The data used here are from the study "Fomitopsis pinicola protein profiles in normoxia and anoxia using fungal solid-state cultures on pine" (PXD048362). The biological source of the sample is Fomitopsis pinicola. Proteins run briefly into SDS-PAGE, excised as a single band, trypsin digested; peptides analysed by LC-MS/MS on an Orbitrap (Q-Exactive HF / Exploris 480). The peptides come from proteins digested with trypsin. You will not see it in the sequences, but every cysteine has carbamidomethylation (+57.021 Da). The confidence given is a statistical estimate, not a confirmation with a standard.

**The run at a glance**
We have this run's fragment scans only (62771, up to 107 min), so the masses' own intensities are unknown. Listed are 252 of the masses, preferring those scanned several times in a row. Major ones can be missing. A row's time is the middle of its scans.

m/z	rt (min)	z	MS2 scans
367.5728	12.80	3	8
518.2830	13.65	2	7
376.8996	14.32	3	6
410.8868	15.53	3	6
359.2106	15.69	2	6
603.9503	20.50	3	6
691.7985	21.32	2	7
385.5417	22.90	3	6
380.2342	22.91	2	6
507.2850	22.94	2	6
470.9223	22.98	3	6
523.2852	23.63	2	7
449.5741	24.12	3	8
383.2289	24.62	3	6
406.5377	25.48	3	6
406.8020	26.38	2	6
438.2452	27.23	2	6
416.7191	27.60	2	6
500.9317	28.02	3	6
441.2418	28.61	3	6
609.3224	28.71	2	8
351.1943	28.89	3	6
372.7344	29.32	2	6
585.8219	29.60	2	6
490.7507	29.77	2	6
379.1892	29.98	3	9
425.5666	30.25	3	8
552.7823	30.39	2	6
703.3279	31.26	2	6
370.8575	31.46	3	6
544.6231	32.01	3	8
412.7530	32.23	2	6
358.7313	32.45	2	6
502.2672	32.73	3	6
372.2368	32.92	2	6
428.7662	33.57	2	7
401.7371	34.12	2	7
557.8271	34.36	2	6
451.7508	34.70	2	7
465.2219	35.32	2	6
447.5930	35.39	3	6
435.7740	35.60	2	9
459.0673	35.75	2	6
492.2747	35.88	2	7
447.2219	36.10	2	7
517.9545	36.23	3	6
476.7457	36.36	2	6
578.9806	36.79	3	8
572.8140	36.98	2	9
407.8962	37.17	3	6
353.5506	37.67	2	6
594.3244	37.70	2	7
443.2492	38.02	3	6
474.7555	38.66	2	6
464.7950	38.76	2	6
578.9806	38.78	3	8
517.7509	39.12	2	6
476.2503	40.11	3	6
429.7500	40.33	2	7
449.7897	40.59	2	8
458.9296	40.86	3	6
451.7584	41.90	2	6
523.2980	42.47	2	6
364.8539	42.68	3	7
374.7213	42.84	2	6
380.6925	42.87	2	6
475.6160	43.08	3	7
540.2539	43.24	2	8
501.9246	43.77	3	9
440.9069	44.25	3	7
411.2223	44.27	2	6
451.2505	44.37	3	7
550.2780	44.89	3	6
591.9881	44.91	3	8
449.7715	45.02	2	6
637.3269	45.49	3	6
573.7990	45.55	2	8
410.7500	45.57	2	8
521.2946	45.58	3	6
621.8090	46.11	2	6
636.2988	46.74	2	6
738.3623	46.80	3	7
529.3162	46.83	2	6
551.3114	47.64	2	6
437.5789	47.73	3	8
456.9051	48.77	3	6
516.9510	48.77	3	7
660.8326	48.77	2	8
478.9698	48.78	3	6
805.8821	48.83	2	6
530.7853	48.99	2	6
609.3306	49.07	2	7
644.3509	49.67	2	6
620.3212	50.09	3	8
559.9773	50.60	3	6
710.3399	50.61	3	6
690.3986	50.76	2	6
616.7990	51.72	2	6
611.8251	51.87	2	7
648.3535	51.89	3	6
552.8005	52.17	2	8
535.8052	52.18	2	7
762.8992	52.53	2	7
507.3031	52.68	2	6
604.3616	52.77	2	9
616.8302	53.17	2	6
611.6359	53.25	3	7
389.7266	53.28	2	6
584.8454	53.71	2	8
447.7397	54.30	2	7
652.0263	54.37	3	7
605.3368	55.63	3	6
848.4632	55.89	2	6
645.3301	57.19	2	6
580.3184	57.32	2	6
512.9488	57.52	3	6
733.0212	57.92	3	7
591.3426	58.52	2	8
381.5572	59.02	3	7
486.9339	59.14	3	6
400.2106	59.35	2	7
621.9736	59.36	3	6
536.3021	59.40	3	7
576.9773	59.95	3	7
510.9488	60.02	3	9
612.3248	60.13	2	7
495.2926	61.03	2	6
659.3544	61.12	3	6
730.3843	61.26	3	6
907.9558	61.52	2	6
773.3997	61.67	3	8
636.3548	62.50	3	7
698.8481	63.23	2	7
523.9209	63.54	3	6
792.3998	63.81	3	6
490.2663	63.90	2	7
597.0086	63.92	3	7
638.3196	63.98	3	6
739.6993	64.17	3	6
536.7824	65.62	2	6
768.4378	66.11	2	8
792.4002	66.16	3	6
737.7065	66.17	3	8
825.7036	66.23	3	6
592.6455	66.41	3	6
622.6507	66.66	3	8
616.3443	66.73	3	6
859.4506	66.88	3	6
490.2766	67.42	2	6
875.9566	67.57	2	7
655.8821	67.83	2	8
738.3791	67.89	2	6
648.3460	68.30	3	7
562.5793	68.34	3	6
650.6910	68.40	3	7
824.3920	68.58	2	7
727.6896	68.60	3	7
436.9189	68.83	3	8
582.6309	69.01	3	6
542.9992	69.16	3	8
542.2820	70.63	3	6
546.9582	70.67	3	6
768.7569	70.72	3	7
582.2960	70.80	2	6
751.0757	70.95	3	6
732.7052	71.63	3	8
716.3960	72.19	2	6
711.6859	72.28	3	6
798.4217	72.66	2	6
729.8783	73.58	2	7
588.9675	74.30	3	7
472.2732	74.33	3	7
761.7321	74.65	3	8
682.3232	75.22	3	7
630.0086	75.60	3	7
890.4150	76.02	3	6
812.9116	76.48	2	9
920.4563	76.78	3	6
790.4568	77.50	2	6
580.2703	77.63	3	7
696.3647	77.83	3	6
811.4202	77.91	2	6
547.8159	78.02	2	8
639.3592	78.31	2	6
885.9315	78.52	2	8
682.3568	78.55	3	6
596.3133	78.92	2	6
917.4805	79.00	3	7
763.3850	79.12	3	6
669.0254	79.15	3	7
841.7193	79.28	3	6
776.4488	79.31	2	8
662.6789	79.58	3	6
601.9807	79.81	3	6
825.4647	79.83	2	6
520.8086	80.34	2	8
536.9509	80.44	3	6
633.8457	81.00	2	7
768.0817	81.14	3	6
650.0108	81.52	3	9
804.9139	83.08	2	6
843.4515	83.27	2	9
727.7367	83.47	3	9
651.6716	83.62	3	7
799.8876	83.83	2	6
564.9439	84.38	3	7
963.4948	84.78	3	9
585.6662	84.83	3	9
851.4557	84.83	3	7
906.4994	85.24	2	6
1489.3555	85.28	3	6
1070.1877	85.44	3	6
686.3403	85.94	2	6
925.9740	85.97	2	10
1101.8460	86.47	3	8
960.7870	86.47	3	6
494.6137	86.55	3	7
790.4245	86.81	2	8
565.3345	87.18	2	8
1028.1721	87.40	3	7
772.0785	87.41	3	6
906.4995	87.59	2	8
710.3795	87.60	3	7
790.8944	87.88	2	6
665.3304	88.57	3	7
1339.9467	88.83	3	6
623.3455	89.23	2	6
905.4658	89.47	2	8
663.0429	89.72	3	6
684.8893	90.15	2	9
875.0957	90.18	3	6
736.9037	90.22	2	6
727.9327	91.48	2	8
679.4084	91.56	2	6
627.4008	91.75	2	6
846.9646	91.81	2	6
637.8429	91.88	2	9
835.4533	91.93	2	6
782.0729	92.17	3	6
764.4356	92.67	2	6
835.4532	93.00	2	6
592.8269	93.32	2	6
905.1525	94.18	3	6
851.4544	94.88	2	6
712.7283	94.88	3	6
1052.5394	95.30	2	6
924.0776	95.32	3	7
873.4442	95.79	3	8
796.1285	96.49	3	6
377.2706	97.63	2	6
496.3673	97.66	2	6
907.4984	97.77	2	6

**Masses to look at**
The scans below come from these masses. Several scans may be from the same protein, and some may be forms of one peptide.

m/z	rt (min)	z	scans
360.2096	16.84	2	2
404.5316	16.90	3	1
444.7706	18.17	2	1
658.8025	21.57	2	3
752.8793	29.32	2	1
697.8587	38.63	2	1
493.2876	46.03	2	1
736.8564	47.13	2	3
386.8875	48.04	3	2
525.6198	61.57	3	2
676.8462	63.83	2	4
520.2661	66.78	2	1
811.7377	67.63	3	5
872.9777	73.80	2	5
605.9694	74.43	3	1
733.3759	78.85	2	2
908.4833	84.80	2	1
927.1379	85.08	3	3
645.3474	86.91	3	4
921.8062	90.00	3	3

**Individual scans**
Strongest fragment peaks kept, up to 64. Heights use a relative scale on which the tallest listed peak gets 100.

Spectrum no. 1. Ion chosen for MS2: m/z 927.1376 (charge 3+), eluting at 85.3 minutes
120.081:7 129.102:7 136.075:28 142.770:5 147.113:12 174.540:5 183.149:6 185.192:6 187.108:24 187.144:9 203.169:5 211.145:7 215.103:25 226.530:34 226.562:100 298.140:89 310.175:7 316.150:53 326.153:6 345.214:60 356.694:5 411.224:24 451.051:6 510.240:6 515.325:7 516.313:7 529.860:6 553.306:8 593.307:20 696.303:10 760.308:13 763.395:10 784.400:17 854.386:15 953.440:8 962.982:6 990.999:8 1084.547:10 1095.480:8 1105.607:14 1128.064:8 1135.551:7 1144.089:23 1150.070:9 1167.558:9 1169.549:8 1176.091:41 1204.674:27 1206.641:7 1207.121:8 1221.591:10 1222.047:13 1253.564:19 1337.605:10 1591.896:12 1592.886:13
Assigned peaks:
120.081: imm F
129.102: y1-H2O+
147.113: y1+
187.108: a2+
215.103: b2+
298.140: b3-H2O+
316.150: b3+
345.214: y3+
411.224: b4-H2O+
515.325: y5+
1144.089: y23-CH4SO++
1176.091: y23++
1591.896: y15+
1592.886: y15+ iso1
Ranked matches:
* DVTIPGGNTGM(+15.99)EPGKTSFFQALGIPTK (confidence 90%)
From: 60S acidic ribosomal protein P0 (FOMPIDRAFT_1025519, S8DY94, Fomitopsis schrenkii)

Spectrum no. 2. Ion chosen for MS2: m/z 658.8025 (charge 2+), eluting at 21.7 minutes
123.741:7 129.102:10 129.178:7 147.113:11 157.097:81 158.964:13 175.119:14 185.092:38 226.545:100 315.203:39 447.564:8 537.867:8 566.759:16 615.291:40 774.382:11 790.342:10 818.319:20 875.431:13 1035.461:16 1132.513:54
Assigned peaks:
129.102: y1-H2O+
147.113: y1+
157.097: a2+
185.092: b2+
315.203: y3+
566.759: y10++
615.291: y11++
774.382: y7+
875.431: y8+
1035.461: y9+
1132.513: y10+
Ranked matches:
* SPPCTGECIPAK (confidence 99%)
From: Sphingomyelin phosphodiesterase (FOMPIDRAFT_1161486, S8EEA9, Fomitopsis schrenkii)

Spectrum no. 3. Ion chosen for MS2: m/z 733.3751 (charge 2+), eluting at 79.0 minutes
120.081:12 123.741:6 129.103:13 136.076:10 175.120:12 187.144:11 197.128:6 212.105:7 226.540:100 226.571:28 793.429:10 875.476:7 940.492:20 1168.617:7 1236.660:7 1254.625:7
Assigned peaks:
120.081: imm F
136.076: imm Y
175.120: y1+
212.105: b2+
793.429: y6+
940.492: y7+
1236.660: y10-H2O+
1254.625: y10+
Ranked matches:
* NPSNLFYQIVDR (confidence 90%)
From: Sphingomyelin phosphodiesterase (FOMPIDRAFT_1161486, S8EEA9, Fomitopsis schrenkii)

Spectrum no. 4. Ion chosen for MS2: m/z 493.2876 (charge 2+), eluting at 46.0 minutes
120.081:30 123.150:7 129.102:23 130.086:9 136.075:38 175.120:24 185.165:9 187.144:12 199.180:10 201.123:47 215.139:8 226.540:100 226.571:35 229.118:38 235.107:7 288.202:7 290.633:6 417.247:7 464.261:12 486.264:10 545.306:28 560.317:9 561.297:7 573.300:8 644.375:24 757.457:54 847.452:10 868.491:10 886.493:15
Assigned peaks:
175.120: y1+
201.123: a2+
229.118: b2+
288.202: y2+
417.247: y3+
545.306: y4+
644.375: y5+
757.457: y6+
868.491: y7-H2O+
886.493: y7+
Ranked matches:
* VELVQELR (confidence 99%)
From: histidine--tRNA ligase (FOMPIDRAFT_1127716, S8DXN9, Fomitopsis schrenkii)

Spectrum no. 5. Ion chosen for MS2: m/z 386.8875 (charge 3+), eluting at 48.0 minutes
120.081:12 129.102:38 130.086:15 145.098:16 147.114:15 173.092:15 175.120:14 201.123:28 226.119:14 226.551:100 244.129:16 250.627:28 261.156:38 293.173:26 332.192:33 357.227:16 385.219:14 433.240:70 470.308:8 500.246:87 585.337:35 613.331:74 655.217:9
Assigned peaks:
129.102: y1-H2O+
130.086: y1-NH3+
145.098: internal TA-CO
147.114: y1+
173.092: internal TA
201.123: a2+
244.129: y2-NH3+
250.627: b4++
261.156: y2+
332.192: y3+
357.227: a3+
385.219: b3+
433.240: y4+
500.246: b4+
585.337: a5+
613.331: b5+
Ranked matches:
* DIRDIITANK (confidence 99%)
From: 60S acidic ribosomal protein P0 (FOMPIDRAFT_1025519, S8DY94, Fomitopsis schrenkii)

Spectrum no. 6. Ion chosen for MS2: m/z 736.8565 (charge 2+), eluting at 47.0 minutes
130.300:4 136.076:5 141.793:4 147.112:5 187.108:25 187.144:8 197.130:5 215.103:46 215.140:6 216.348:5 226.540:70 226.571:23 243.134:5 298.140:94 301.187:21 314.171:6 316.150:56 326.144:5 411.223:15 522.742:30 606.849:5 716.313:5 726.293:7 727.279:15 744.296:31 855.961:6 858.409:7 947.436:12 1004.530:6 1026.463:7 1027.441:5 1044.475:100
Relative to scan 1, this peptide measures about 1306.69 Da lighter. Recurring here: that scan's b2+, b3+ and y1+. Moved by the same mass, divided by the ion's charge: scan 1's y23++ to 522.742 (y11++ here).
Assigned peaks:
147.112: y1+
187.108: a2+
187.144: internal TI-CO
197.130: internal TI-H2O
215.103: b2+
215.140: internal TI
298.140: b3-H2O+
301.187: y3+
316.150: b3+
326.144: internal PGGN
411.223: b4-H2O+
522.742: y11++
1026.463: b11-NH3+
1027.441: y11-NH3+
1044.475: y11+
Ranked matches:
* DVTIPGGNTGMEPGK (confidence 90%)
From: 60S acidic ribosomal protein P0 (FOMPIDRAFT_1025519, S8DY94, Fomitopsis schrenkii)

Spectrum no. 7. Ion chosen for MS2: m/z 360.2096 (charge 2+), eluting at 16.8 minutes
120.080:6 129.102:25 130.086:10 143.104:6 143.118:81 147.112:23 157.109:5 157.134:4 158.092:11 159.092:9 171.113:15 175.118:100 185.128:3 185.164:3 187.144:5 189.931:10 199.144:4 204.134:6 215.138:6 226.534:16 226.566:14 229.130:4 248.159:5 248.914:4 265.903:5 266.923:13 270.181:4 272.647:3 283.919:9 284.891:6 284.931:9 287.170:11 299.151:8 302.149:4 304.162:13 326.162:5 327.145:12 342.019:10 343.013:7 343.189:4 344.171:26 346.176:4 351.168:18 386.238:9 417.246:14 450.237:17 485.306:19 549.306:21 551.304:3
Assigned peaks:
129.102: y1-H2O+
130.086: y1-NH3+
143.118: a2+
147.112: y1+
171.113: b2+
204.134: y2+
270.181: b3+
287.170: y3-CH4SO+
351.168: y3+
386.238: y4-CH4SO+
450.237: y4+
485.306: y5-CH4SO+
549.306: y5+
Ranked matches:
* GIVVM(+15.99)GK (confidence 85%)
From: 60S acidic ribosomal protein P0 (FOMPIDRAFT_1025519, S8DY94, Fomitopsis schrenkii)

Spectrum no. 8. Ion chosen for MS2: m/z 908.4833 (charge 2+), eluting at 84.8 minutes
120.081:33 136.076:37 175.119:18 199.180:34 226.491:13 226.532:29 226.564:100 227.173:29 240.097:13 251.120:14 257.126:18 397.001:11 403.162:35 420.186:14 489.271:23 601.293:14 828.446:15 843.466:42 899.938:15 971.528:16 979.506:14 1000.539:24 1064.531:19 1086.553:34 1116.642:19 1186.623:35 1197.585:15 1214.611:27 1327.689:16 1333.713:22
Assigned peaks:
120.081: imm F
175.119: y1+
199.180: a2+
227.173: b2+
489.271: b4+
843.466: y8+
971.528: y9+
1086.553: y10+
1197.585: y11-NH3+
1214.611: y11+
1327.689: y12+
Ranked matches:
* LIFDLQDQGGEQLALR (confidence 90%)
From: histidine--tRNA ligase (FOMPIDRAFT_1127716, S8DXN9, Fomitopsis schrenkii)

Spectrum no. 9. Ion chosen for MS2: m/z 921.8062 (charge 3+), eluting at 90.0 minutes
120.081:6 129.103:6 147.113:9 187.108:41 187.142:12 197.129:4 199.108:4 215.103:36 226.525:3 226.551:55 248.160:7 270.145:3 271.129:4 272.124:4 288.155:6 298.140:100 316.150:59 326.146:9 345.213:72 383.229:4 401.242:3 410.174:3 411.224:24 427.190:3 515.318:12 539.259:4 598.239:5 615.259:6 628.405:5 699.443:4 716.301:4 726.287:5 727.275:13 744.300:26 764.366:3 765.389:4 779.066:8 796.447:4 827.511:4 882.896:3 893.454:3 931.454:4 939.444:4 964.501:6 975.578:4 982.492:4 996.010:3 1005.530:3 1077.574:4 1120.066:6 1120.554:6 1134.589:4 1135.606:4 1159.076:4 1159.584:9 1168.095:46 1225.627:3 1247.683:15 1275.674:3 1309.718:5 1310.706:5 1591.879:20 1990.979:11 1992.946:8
Against scan 1, the neutral mass is about 15.99 Da lighter. The peaks in common include scan 1's b2+, b3+, y1+, y3+, y5+ and y15+. Shifted by that mass, divided by the ion's charge: scan 1's y23++ to 1168.095.
Assigned peaks:
120.081: imm F
129.103: y1-H2O+
147.113: y1+
187.108: a2+
199.108: internal PT
215.103: b2+
248.160: y2+
288.155: a3+
298.140: b3-H2O+
316.150: b3+
326.146: internal PGGN
345.213: y3+
411.224: b4-H2O+
515.318: y5+
628.405: y6+
699.443: y7+
796.447: y15++
1005.530: y19++
1159.076: y23-H2O++
1159.584: y23-NH3++
1168.095: y23++
1309.718: y12+
1591.879: y15+
Ranked matches:
* DVTIPGGNTGMEPGKTSFFQALGIPTK (confidence 99%)
From: 60S acidic ribosomal protein P0 (FOMPIDRAFT_1025519, S8DY94, Fomitopsis schrenkii)

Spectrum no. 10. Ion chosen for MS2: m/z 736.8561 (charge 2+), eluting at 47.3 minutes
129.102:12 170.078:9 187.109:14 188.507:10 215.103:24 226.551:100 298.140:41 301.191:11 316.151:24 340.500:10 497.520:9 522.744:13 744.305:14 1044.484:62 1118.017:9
The same precursor as scan 6 and at about the same time. Recurring here: that scan's b2+, b3+, y3+, y11+ and y11++.
Assigned peaks:
129.102: y1-H2O+
187.109: a2+
215.103: b2+
298.140: b3-H2O+
301.191: y3+
316.151: b3+
522.744: y11++
1044.484: y11+
Ranked matches:
* DVTIPGGNTGMEPGK (confidence 90%)
From: 60S acidic ribosomal protein P0 (FOMPIDRAFT_1025519, S8DY94, Fomitopsis schrenkii)

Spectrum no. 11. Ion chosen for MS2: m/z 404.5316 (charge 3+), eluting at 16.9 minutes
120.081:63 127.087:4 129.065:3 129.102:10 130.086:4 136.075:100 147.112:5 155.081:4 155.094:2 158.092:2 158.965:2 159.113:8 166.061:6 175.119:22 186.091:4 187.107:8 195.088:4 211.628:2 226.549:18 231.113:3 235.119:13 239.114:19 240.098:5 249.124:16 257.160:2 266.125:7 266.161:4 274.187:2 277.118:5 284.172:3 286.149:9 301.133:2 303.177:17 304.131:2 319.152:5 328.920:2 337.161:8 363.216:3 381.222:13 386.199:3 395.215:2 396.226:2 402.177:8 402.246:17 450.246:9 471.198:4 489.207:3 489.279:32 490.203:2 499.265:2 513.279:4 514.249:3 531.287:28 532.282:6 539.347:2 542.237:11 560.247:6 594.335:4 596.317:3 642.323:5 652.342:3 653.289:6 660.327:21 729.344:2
Assigned peaks:
136.075: imm Y
158.092: y1-NH3+
159.113: internal SV-CO
175.119: y1+
187.107: internal SV
239.114: b2+
286.149: y2-NH3+
303.177: y2+
402.177: b3+
402.246: y3+
471.198: b4-H2O+
489.207: b4+
489.279: y4+
542.237: b5-H2O+
560.247: b5+
652.342: y5+
Ranked matches:
* THYSAYSVQR (confidence 99%)
From: Sphingomyelin phosphodiesterase (FOMPIDRAFT_1161486, S8EEA9, Fomitopsis schrenkii)

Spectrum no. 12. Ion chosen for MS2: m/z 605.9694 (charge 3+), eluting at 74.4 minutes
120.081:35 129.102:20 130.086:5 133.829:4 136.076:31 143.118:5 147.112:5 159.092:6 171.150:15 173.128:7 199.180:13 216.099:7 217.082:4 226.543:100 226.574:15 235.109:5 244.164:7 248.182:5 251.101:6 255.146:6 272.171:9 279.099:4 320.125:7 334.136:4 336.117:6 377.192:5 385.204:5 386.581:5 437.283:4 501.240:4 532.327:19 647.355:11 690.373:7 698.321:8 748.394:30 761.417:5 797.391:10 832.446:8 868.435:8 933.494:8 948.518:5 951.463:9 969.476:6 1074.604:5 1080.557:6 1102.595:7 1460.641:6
Assigned peaks:
120.081: imm F
129.102: y1-H2O+
130.086: y1-NH3+
136.076: imm Y
147.112: y1+
251.101: a2+
279.099: b2+
336.117: b3+
385.204: internal DGLV
690.373: y7+
761.417: y8+
832.446: y9+
933.494: y10+
1080.557: y11+
Ranked matches:
* YDGLVGMFTAAAASEGKK (confidence 90%)
From: histidine--tRNA ligase (FOMPIDRAFT_1127716, S8DXN9, Fomitopsis schrenkii)
Likely also present: FLHDQGVATVTDFLPR, 3+, precursor 605.98. Ions: y2+ 272.171, b6+ 698.321, y6+ 748.394, b7+ 797.391, b9+ 969.476

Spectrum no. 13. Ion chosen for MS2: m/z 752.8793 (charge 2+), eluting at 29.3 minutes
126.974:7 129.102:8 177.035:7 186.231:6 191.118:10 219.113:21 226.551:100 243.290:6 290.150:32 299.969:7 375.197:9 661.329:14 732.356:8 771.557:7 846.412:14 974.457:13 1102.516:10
Assigned peaks:
129.102: y1-H2O+
191.118: a2+
219.113: b2+
290.150: b3+
375.197: y4+
661.329: y8+
732.356: y9+
846.412: y10+
974.457: y11+
1102.516: y12+
Ranked matches:
* AFALQQNASGAAGGNK (confidence 99%)
From: histidine--tRNA ligase (FOMPIDRAFT_1127716, S8DXN9, Fomitopsis schrenkii)

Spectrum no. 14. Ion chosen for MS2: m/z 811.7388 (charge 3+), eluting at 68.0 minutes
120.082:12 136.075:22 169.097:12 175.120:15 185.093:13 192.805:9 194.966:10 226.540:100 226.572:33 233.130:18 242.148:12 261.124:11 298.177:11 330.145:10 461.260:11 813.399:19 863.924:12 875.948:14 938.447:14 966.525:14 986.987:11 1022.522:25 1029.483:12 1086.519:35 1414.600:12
Assigned peaks:
120.082: imm F
136.075: imm Y
175.120: y1+
233.130: a2+
261.124: b2+
298.177: internal PSI
330.145: b3-H2O+
863.924: y15++
986.987: y17++
1022.522: y9-CH4SO+
1029.483: y8+
1086.519: y9+
Ranked matches:
* YPSIFVVNVDNVGSNQM(+15.99)HQIR (confidence 90%)
From: 60S acidic ribosomal protein P0 (FOMPIDRAFT_1025519, S8DY94, Fomitopsis schrenkii)

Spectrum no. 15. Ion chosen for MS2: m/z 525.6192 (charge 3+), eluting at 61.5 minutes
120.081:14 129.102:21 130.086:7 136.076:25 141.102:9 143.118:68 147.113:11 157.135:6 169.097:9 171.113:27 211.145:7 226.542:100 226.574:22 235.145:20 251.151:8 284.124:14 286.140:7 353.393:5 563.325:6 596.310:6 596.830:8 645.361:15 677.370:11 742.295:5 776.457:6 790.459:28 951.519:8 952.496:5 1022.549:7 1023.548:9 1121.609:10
Assigned peaks:
129.102: y1-H2O+
130.086: y1-NH3+
136.076: imm Y
143.118: a2+
147.113: y1+
171.113: b2+
284.124: internal DPA
286.140: b3+
596.830: y11++
645.361: y12++
951.519: y8+
1022.549: y9+
1023.548: y9+ iso1
1121.609: y10+
Ranked matches:
* GLDPAVADKIGEYVK (confidence 99%)
From: histidine--tRNA ligase (FOMPIDRAFT_1127716, S8DXN9, Fomitopsis schrenkii)

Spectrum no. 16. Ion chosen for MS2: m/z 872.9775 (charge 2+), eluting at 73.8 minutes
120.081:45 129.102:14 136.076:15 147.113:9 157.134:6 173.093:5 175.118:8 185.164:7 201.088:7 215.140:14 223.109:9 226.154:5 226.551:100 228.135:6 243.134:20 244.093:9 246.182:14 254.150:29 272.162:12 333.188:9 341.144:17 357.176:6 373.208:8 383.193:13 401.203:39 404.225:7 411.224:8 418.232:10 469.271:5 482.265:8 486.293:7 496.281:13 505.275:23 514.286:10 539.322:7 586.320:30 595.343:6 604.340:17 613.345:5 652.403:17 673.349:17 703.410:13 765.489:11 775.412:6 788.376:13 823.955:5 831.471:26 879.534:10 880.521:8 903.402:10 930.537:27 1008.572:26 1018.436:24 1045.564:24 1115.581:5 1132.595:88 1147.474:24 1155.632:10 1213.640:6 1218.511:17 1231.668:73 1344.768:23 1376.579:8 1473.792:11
Assigned peaks:
173.093: internal TA
175.118: y1+
215.140: internal TI
228.135: internal VQ
243.134: internal IE
254.150: b3-H2O+
272.162: b3+
333.188: y3+
373.208: a4+
383.193: b4-H2O+
401.203: b4+
404.225: y4+
486.293: a5+
496.281: b5-H2O+
505.275: y5+
514.286: b5+
586.320: y6-H2O+
595.343: b6-H2O+
604.340: y6+
613.345: b6+
703.410: y7+
831.471: y8+
930.537: y9+
1045.564: y10+
1115.581: y11-NH3+
1132.595: y11+
1213.640: y12-H2O+
1231.668: y12+
1344.768: y13+
1473.792: y14+
Ranked matches:
* GTIEIVSDVQVVTAGTR (confidence 99%)
From: 60S acidic ribosomal protein P0 (FOMPIDRAFT_1025519, S8DY94, Fomitopsis schrenkii)
Likely also present: KPIEAILNEFSGTAEDDDSPAGDVK, 3+, precursor 873.42. Ions: y1+ 147.113, b2+ 226.154, y2+ 246.182, y4+ 418.232, b5+ 539.322, b6+ 652.403, y7+ 673.349, b7+ 765.489, y8+ 788.376, b8+ 879.534, y9+ 903.402, b9+ 1008.572, y10+ 1018.436, y11+ 1147.474, y12+ 1218.511, y14+ 1376.579

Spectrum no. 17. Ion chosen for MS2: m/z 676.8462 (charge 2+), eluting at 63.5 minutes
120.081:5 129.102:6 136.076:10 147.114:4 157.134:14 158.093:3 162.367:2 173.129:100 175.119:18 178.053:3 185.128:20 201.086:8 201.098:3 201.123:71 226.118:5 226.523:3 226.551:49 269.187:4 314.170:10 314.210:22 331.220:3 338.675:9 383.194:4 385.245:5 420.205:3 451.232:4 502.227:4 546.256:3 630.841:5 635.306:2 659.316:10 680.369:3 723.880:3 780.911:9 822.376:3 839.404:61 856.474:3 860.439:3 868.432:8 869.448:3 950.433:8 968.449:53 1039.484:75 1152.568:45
Assigned peaks:
120.081: imm F
136.076: imm Y
157.134: internal LA-CO
158.093: y1-NH3+
173.129: a2+
175.119: y1+
185.128: internal LA
201.086: internal AE
201.123: b2+
226.118: internal PQ
314.170: internal LAE
314.210: b3+
338.675: y5++
385.245: b4+
420.205: y6++
451.232: y3+
502.227: internal PQFE
659.316: y5-NH3+
822.376: y6-NH3+
839.404: y6+
950.433: y7-H2O+
968.449: y7+
1039.484: y8+
1152.568: y9+
Ranked matches:
* SILAEYPQFER (confidence 99%)
From: 60S acidic ribosomal protein P0 (FOMPIDRAFT_1025519, S8DY94, Fomitopsis schrenkii)

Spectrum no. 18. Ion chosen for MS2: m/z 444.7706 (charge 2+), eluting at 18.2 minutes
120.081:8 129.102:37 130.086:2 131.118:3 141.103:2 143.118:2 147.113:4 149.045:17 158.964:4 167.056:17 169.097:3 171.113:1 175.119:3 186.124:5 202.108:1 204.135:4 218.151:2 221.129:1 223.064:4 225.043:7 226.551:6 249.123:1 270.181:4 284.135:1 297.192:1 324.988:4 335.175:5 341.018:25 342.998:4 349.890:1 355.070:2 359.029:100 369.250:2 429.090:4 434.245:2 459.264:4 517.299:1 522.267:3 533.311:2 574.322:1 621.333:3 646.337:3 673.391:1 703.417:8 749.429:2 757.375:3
Assigned peaks:
129.102: y1-H2O+
130.086: y1-NH3+
147.113: y1+
169.097: b2-NH3+
186.124: b2+
204.135: y2+
335.175: y3+
434.245: y4+
533.311: y5+
703.417: y7+
Ranked matches:
* GKGIVVMGK (confidence 90%)
From: 60S acidic ribosomal protein P0 (FOMPIDRAFT_1025519, S8DY94, Fomitopsis schrenkii)

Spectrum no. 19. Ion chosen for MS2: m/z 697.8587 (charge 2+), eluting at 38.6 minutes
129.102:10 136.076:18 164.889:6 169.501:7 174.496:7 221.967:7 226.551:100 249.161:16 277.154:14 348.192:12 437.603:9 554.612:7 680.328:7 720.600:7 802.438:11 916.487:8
Assigned peaks:
129.102: y1-H2O+
136.076: imm Y
249.161: a2+
277.154: b2+
348.192: b3+
802.438: y8+
916.487: y9+
Ranked matches:
* YLAMNGAQSIQAK (confidence 90%)
From: histidine--tRNA ligase (FOMPIDRAFT_1127716, S8DXN9, Fomitopsis schrenkii)

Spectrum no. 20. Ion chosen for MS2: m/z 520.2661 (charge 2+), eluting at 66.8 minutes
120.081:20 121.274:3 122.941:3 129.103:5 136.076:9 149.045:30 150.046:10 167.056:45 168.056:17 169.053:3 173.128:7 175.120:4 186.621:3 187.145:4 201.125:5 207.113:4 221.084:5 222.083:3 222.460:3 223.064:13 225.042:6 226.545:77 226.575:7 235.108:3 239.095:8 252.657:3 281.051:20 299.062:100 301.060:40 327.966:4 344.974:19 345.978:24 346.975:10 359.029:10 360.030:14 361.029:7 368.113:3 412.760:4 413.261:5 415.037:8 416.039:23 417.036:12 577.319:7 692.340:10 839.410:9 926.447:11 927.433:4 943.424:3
Assigned peaks:
120.081: imm F
173.128: a2+
175.120: y1+
201.125: b2+
577.319: y5+
692.340: y6+
839.410: y7+
926.447: y8+
Ranked matches:
* LSFDMSLAR (confidence 90%)
From: histidine--tRNA ligase (FOMPIDRAFT_1127716, S8DXN9, Fomitopsis schrenkii)

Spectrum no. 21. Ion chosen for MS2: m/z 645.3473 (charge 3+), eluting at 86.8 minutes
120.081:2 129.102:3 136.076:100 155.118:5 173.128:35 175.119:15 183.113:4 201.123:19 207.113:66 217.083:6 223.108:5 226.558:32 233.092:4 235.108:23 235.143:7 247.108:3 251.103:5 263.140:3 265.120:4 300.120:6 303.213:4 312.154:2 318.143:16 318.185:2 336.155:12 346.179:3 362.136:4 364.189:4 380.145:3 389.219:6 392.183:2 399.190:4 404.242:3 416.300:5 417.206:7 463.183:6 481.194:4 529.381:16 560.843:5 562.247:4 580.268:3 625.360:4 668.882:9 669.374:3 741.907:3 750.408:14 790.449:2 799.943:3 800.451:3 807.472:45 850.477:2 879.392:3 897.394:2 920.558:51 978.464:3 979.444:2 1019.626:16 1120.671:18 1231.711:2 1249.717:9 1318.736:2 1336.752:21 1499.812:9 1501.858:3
Assigned peaks:
136.076: imm Y
173.128: internal TV-CO
175.119: y1+
183.113: internal TV-H2O
201.123: internal TV
207.113: a2+
217.083: internal SE
223.108: internal YS-CO
233.092: internal YS-H2O
235.108: b2+
235.143: internal VY-CO
247.108: internal YT-H2O
251.103: internal YS
263.140: internal VY
265.120: internal YT
303.213: y2+
318.143: b3-H2O+
336.155: b3+
346.179: internal YTV-H2O
362.136: internal YSE-H2O
364.189: internal YTV
380.145: internal YSE
392.183: internal LYD
404.242: y6++
416.300: y3+
481.194: internal YSET
529.381: y4+
560.843: y9++
625.360: y10++
668.882: y11++
741.907: y12-NH3++
750.408: y12++
790.449: y6-NH3+
799.943: y13++
800.451: y13++ iso1
807.472: y6+
850.477: y14++
897.394: b8-H2O+
920.558: y7+
1019.626: y8+
1120.671: y9+
1231.711: y10-H2O+
1249.717: y10+
1318.736: y11-H2O+
1336.752: y11+
1499.812: y12+
Ranked matches:
* AYTVYSETVLYDLLKR (confidence 99%)
From: Sphingomyelin phosphodiesterase (FOMPIDRAFT_1161486, S8EEA9, Fomitopsis schrenkii)

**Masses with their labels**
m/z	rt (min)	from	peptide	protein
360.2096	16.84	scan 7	GIVVM(+15.99)GK	60S acidic ribosomal protein P0 (S8DY94)
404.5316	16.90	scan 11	THYSAYSVQR	Sphingomyelin phosphodiesterase (S8EEA9)
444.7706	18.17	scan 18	GKGIVVMGK	60S acidic ribosomal protein P0 (S8DY94)
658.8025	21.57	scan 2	SPPCTGECIPAK	Sphingomyelin phosphodiesterase (S8EEA9)
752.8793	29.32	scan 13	AFALQQNASGAAGGNK	histidine--tRNA ligase (S8DXN9)
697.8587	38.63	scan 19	YLAMNGAQSIQAK	histidine--tRNA ligase (S8DXN9)
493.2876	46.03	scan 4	VELVQELR	histidine--tRNA ligase (S8DXN9)
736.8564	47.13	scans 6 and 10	DVTIPGGNTGMEPGK	60S acidic ribosomal protein P0 (S8DY94)
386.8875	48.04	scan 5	DIRDIITANK	60S acidic ribosomal protein P0 (S8DY94)
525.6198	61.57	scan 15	GLDPAVADKIGEYVK	histidine--tRNA ligase (S8DXN9)
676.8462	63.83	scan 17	SILAEYPQFER	60S acidic ribosomal protein P0 (S8DY94)
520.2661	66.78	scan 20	LSFDMSLAR	histidine--tRNA ligase (S8DXN9)
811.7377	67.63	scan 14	YPSIFVVNVDNVGSNQM(+15.99)HQIR	60S acidic ribosomal protein P0 (S8DY94)
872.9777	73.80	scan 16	GTIEIVSDVQVVTAGTR	60S acidic ribosomal protein P0 (S8DY94)
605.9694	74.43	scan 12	YDGLVGMFTAAAASEGKK	histidine--tRNA ligase (S8DXN9)
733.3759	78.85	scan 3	NPSNLFYQIVDR	Sphingomyelin phosphodiesterase (S8EEA9)
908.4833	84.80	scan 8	LIFDLQDQGGEQLALR	histidine--tRNA ligase (S8DXN9)
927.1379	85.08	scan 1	DVTIPGGNTGM(+15.99)EPGKTSFFQALGIPTK	60S acidic ribosomal protein P0 (S8DY94)
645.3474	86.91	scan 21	AYTVYSETVLYDLLKR	Sphingomyelin phosphodiesterase (S8EEA9)
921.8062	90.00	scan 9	DVTIPGGNTGMEPGKTSFFQALGIPTK	60S acidic ribosomal protein P0 (S8DY94)

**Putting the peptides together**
- Scans 1, 5, 6, 7, 9, 10, 14, 16, 17 and 18: 8 peptides of 60S acidic ribosomal protein P0 (FOMPIDRAFT_1025519, S8DY94, Fomitopsis schrenkii). These scans cover residues 22-42, 47-55, 65-75, 95-104, 118-144 and 148-164 of its 315 residues.
- Scans 2, 3, 11 and 21: 4 peptides of Sphingomyelin phosphodiesterase (FOMPIDRAFT_1161486, S8EEA9, Fomitopsis schrenkii). These scans cover residues 330-345, 407-416, 485-496 and 644-655 of its 679 residues.
- Scans 4, 8, 12, 13, 15, 19 and 20: 7 peptides of histidine--tRNA ligase (FOMPIDRAFT_1127716, S8DXN9, Fomitopsis schrenkii). These scans cover residues 47-62, 126-141, 151-163, 273-287, 333-341, 419-436 and 486-493 of its 587 residues.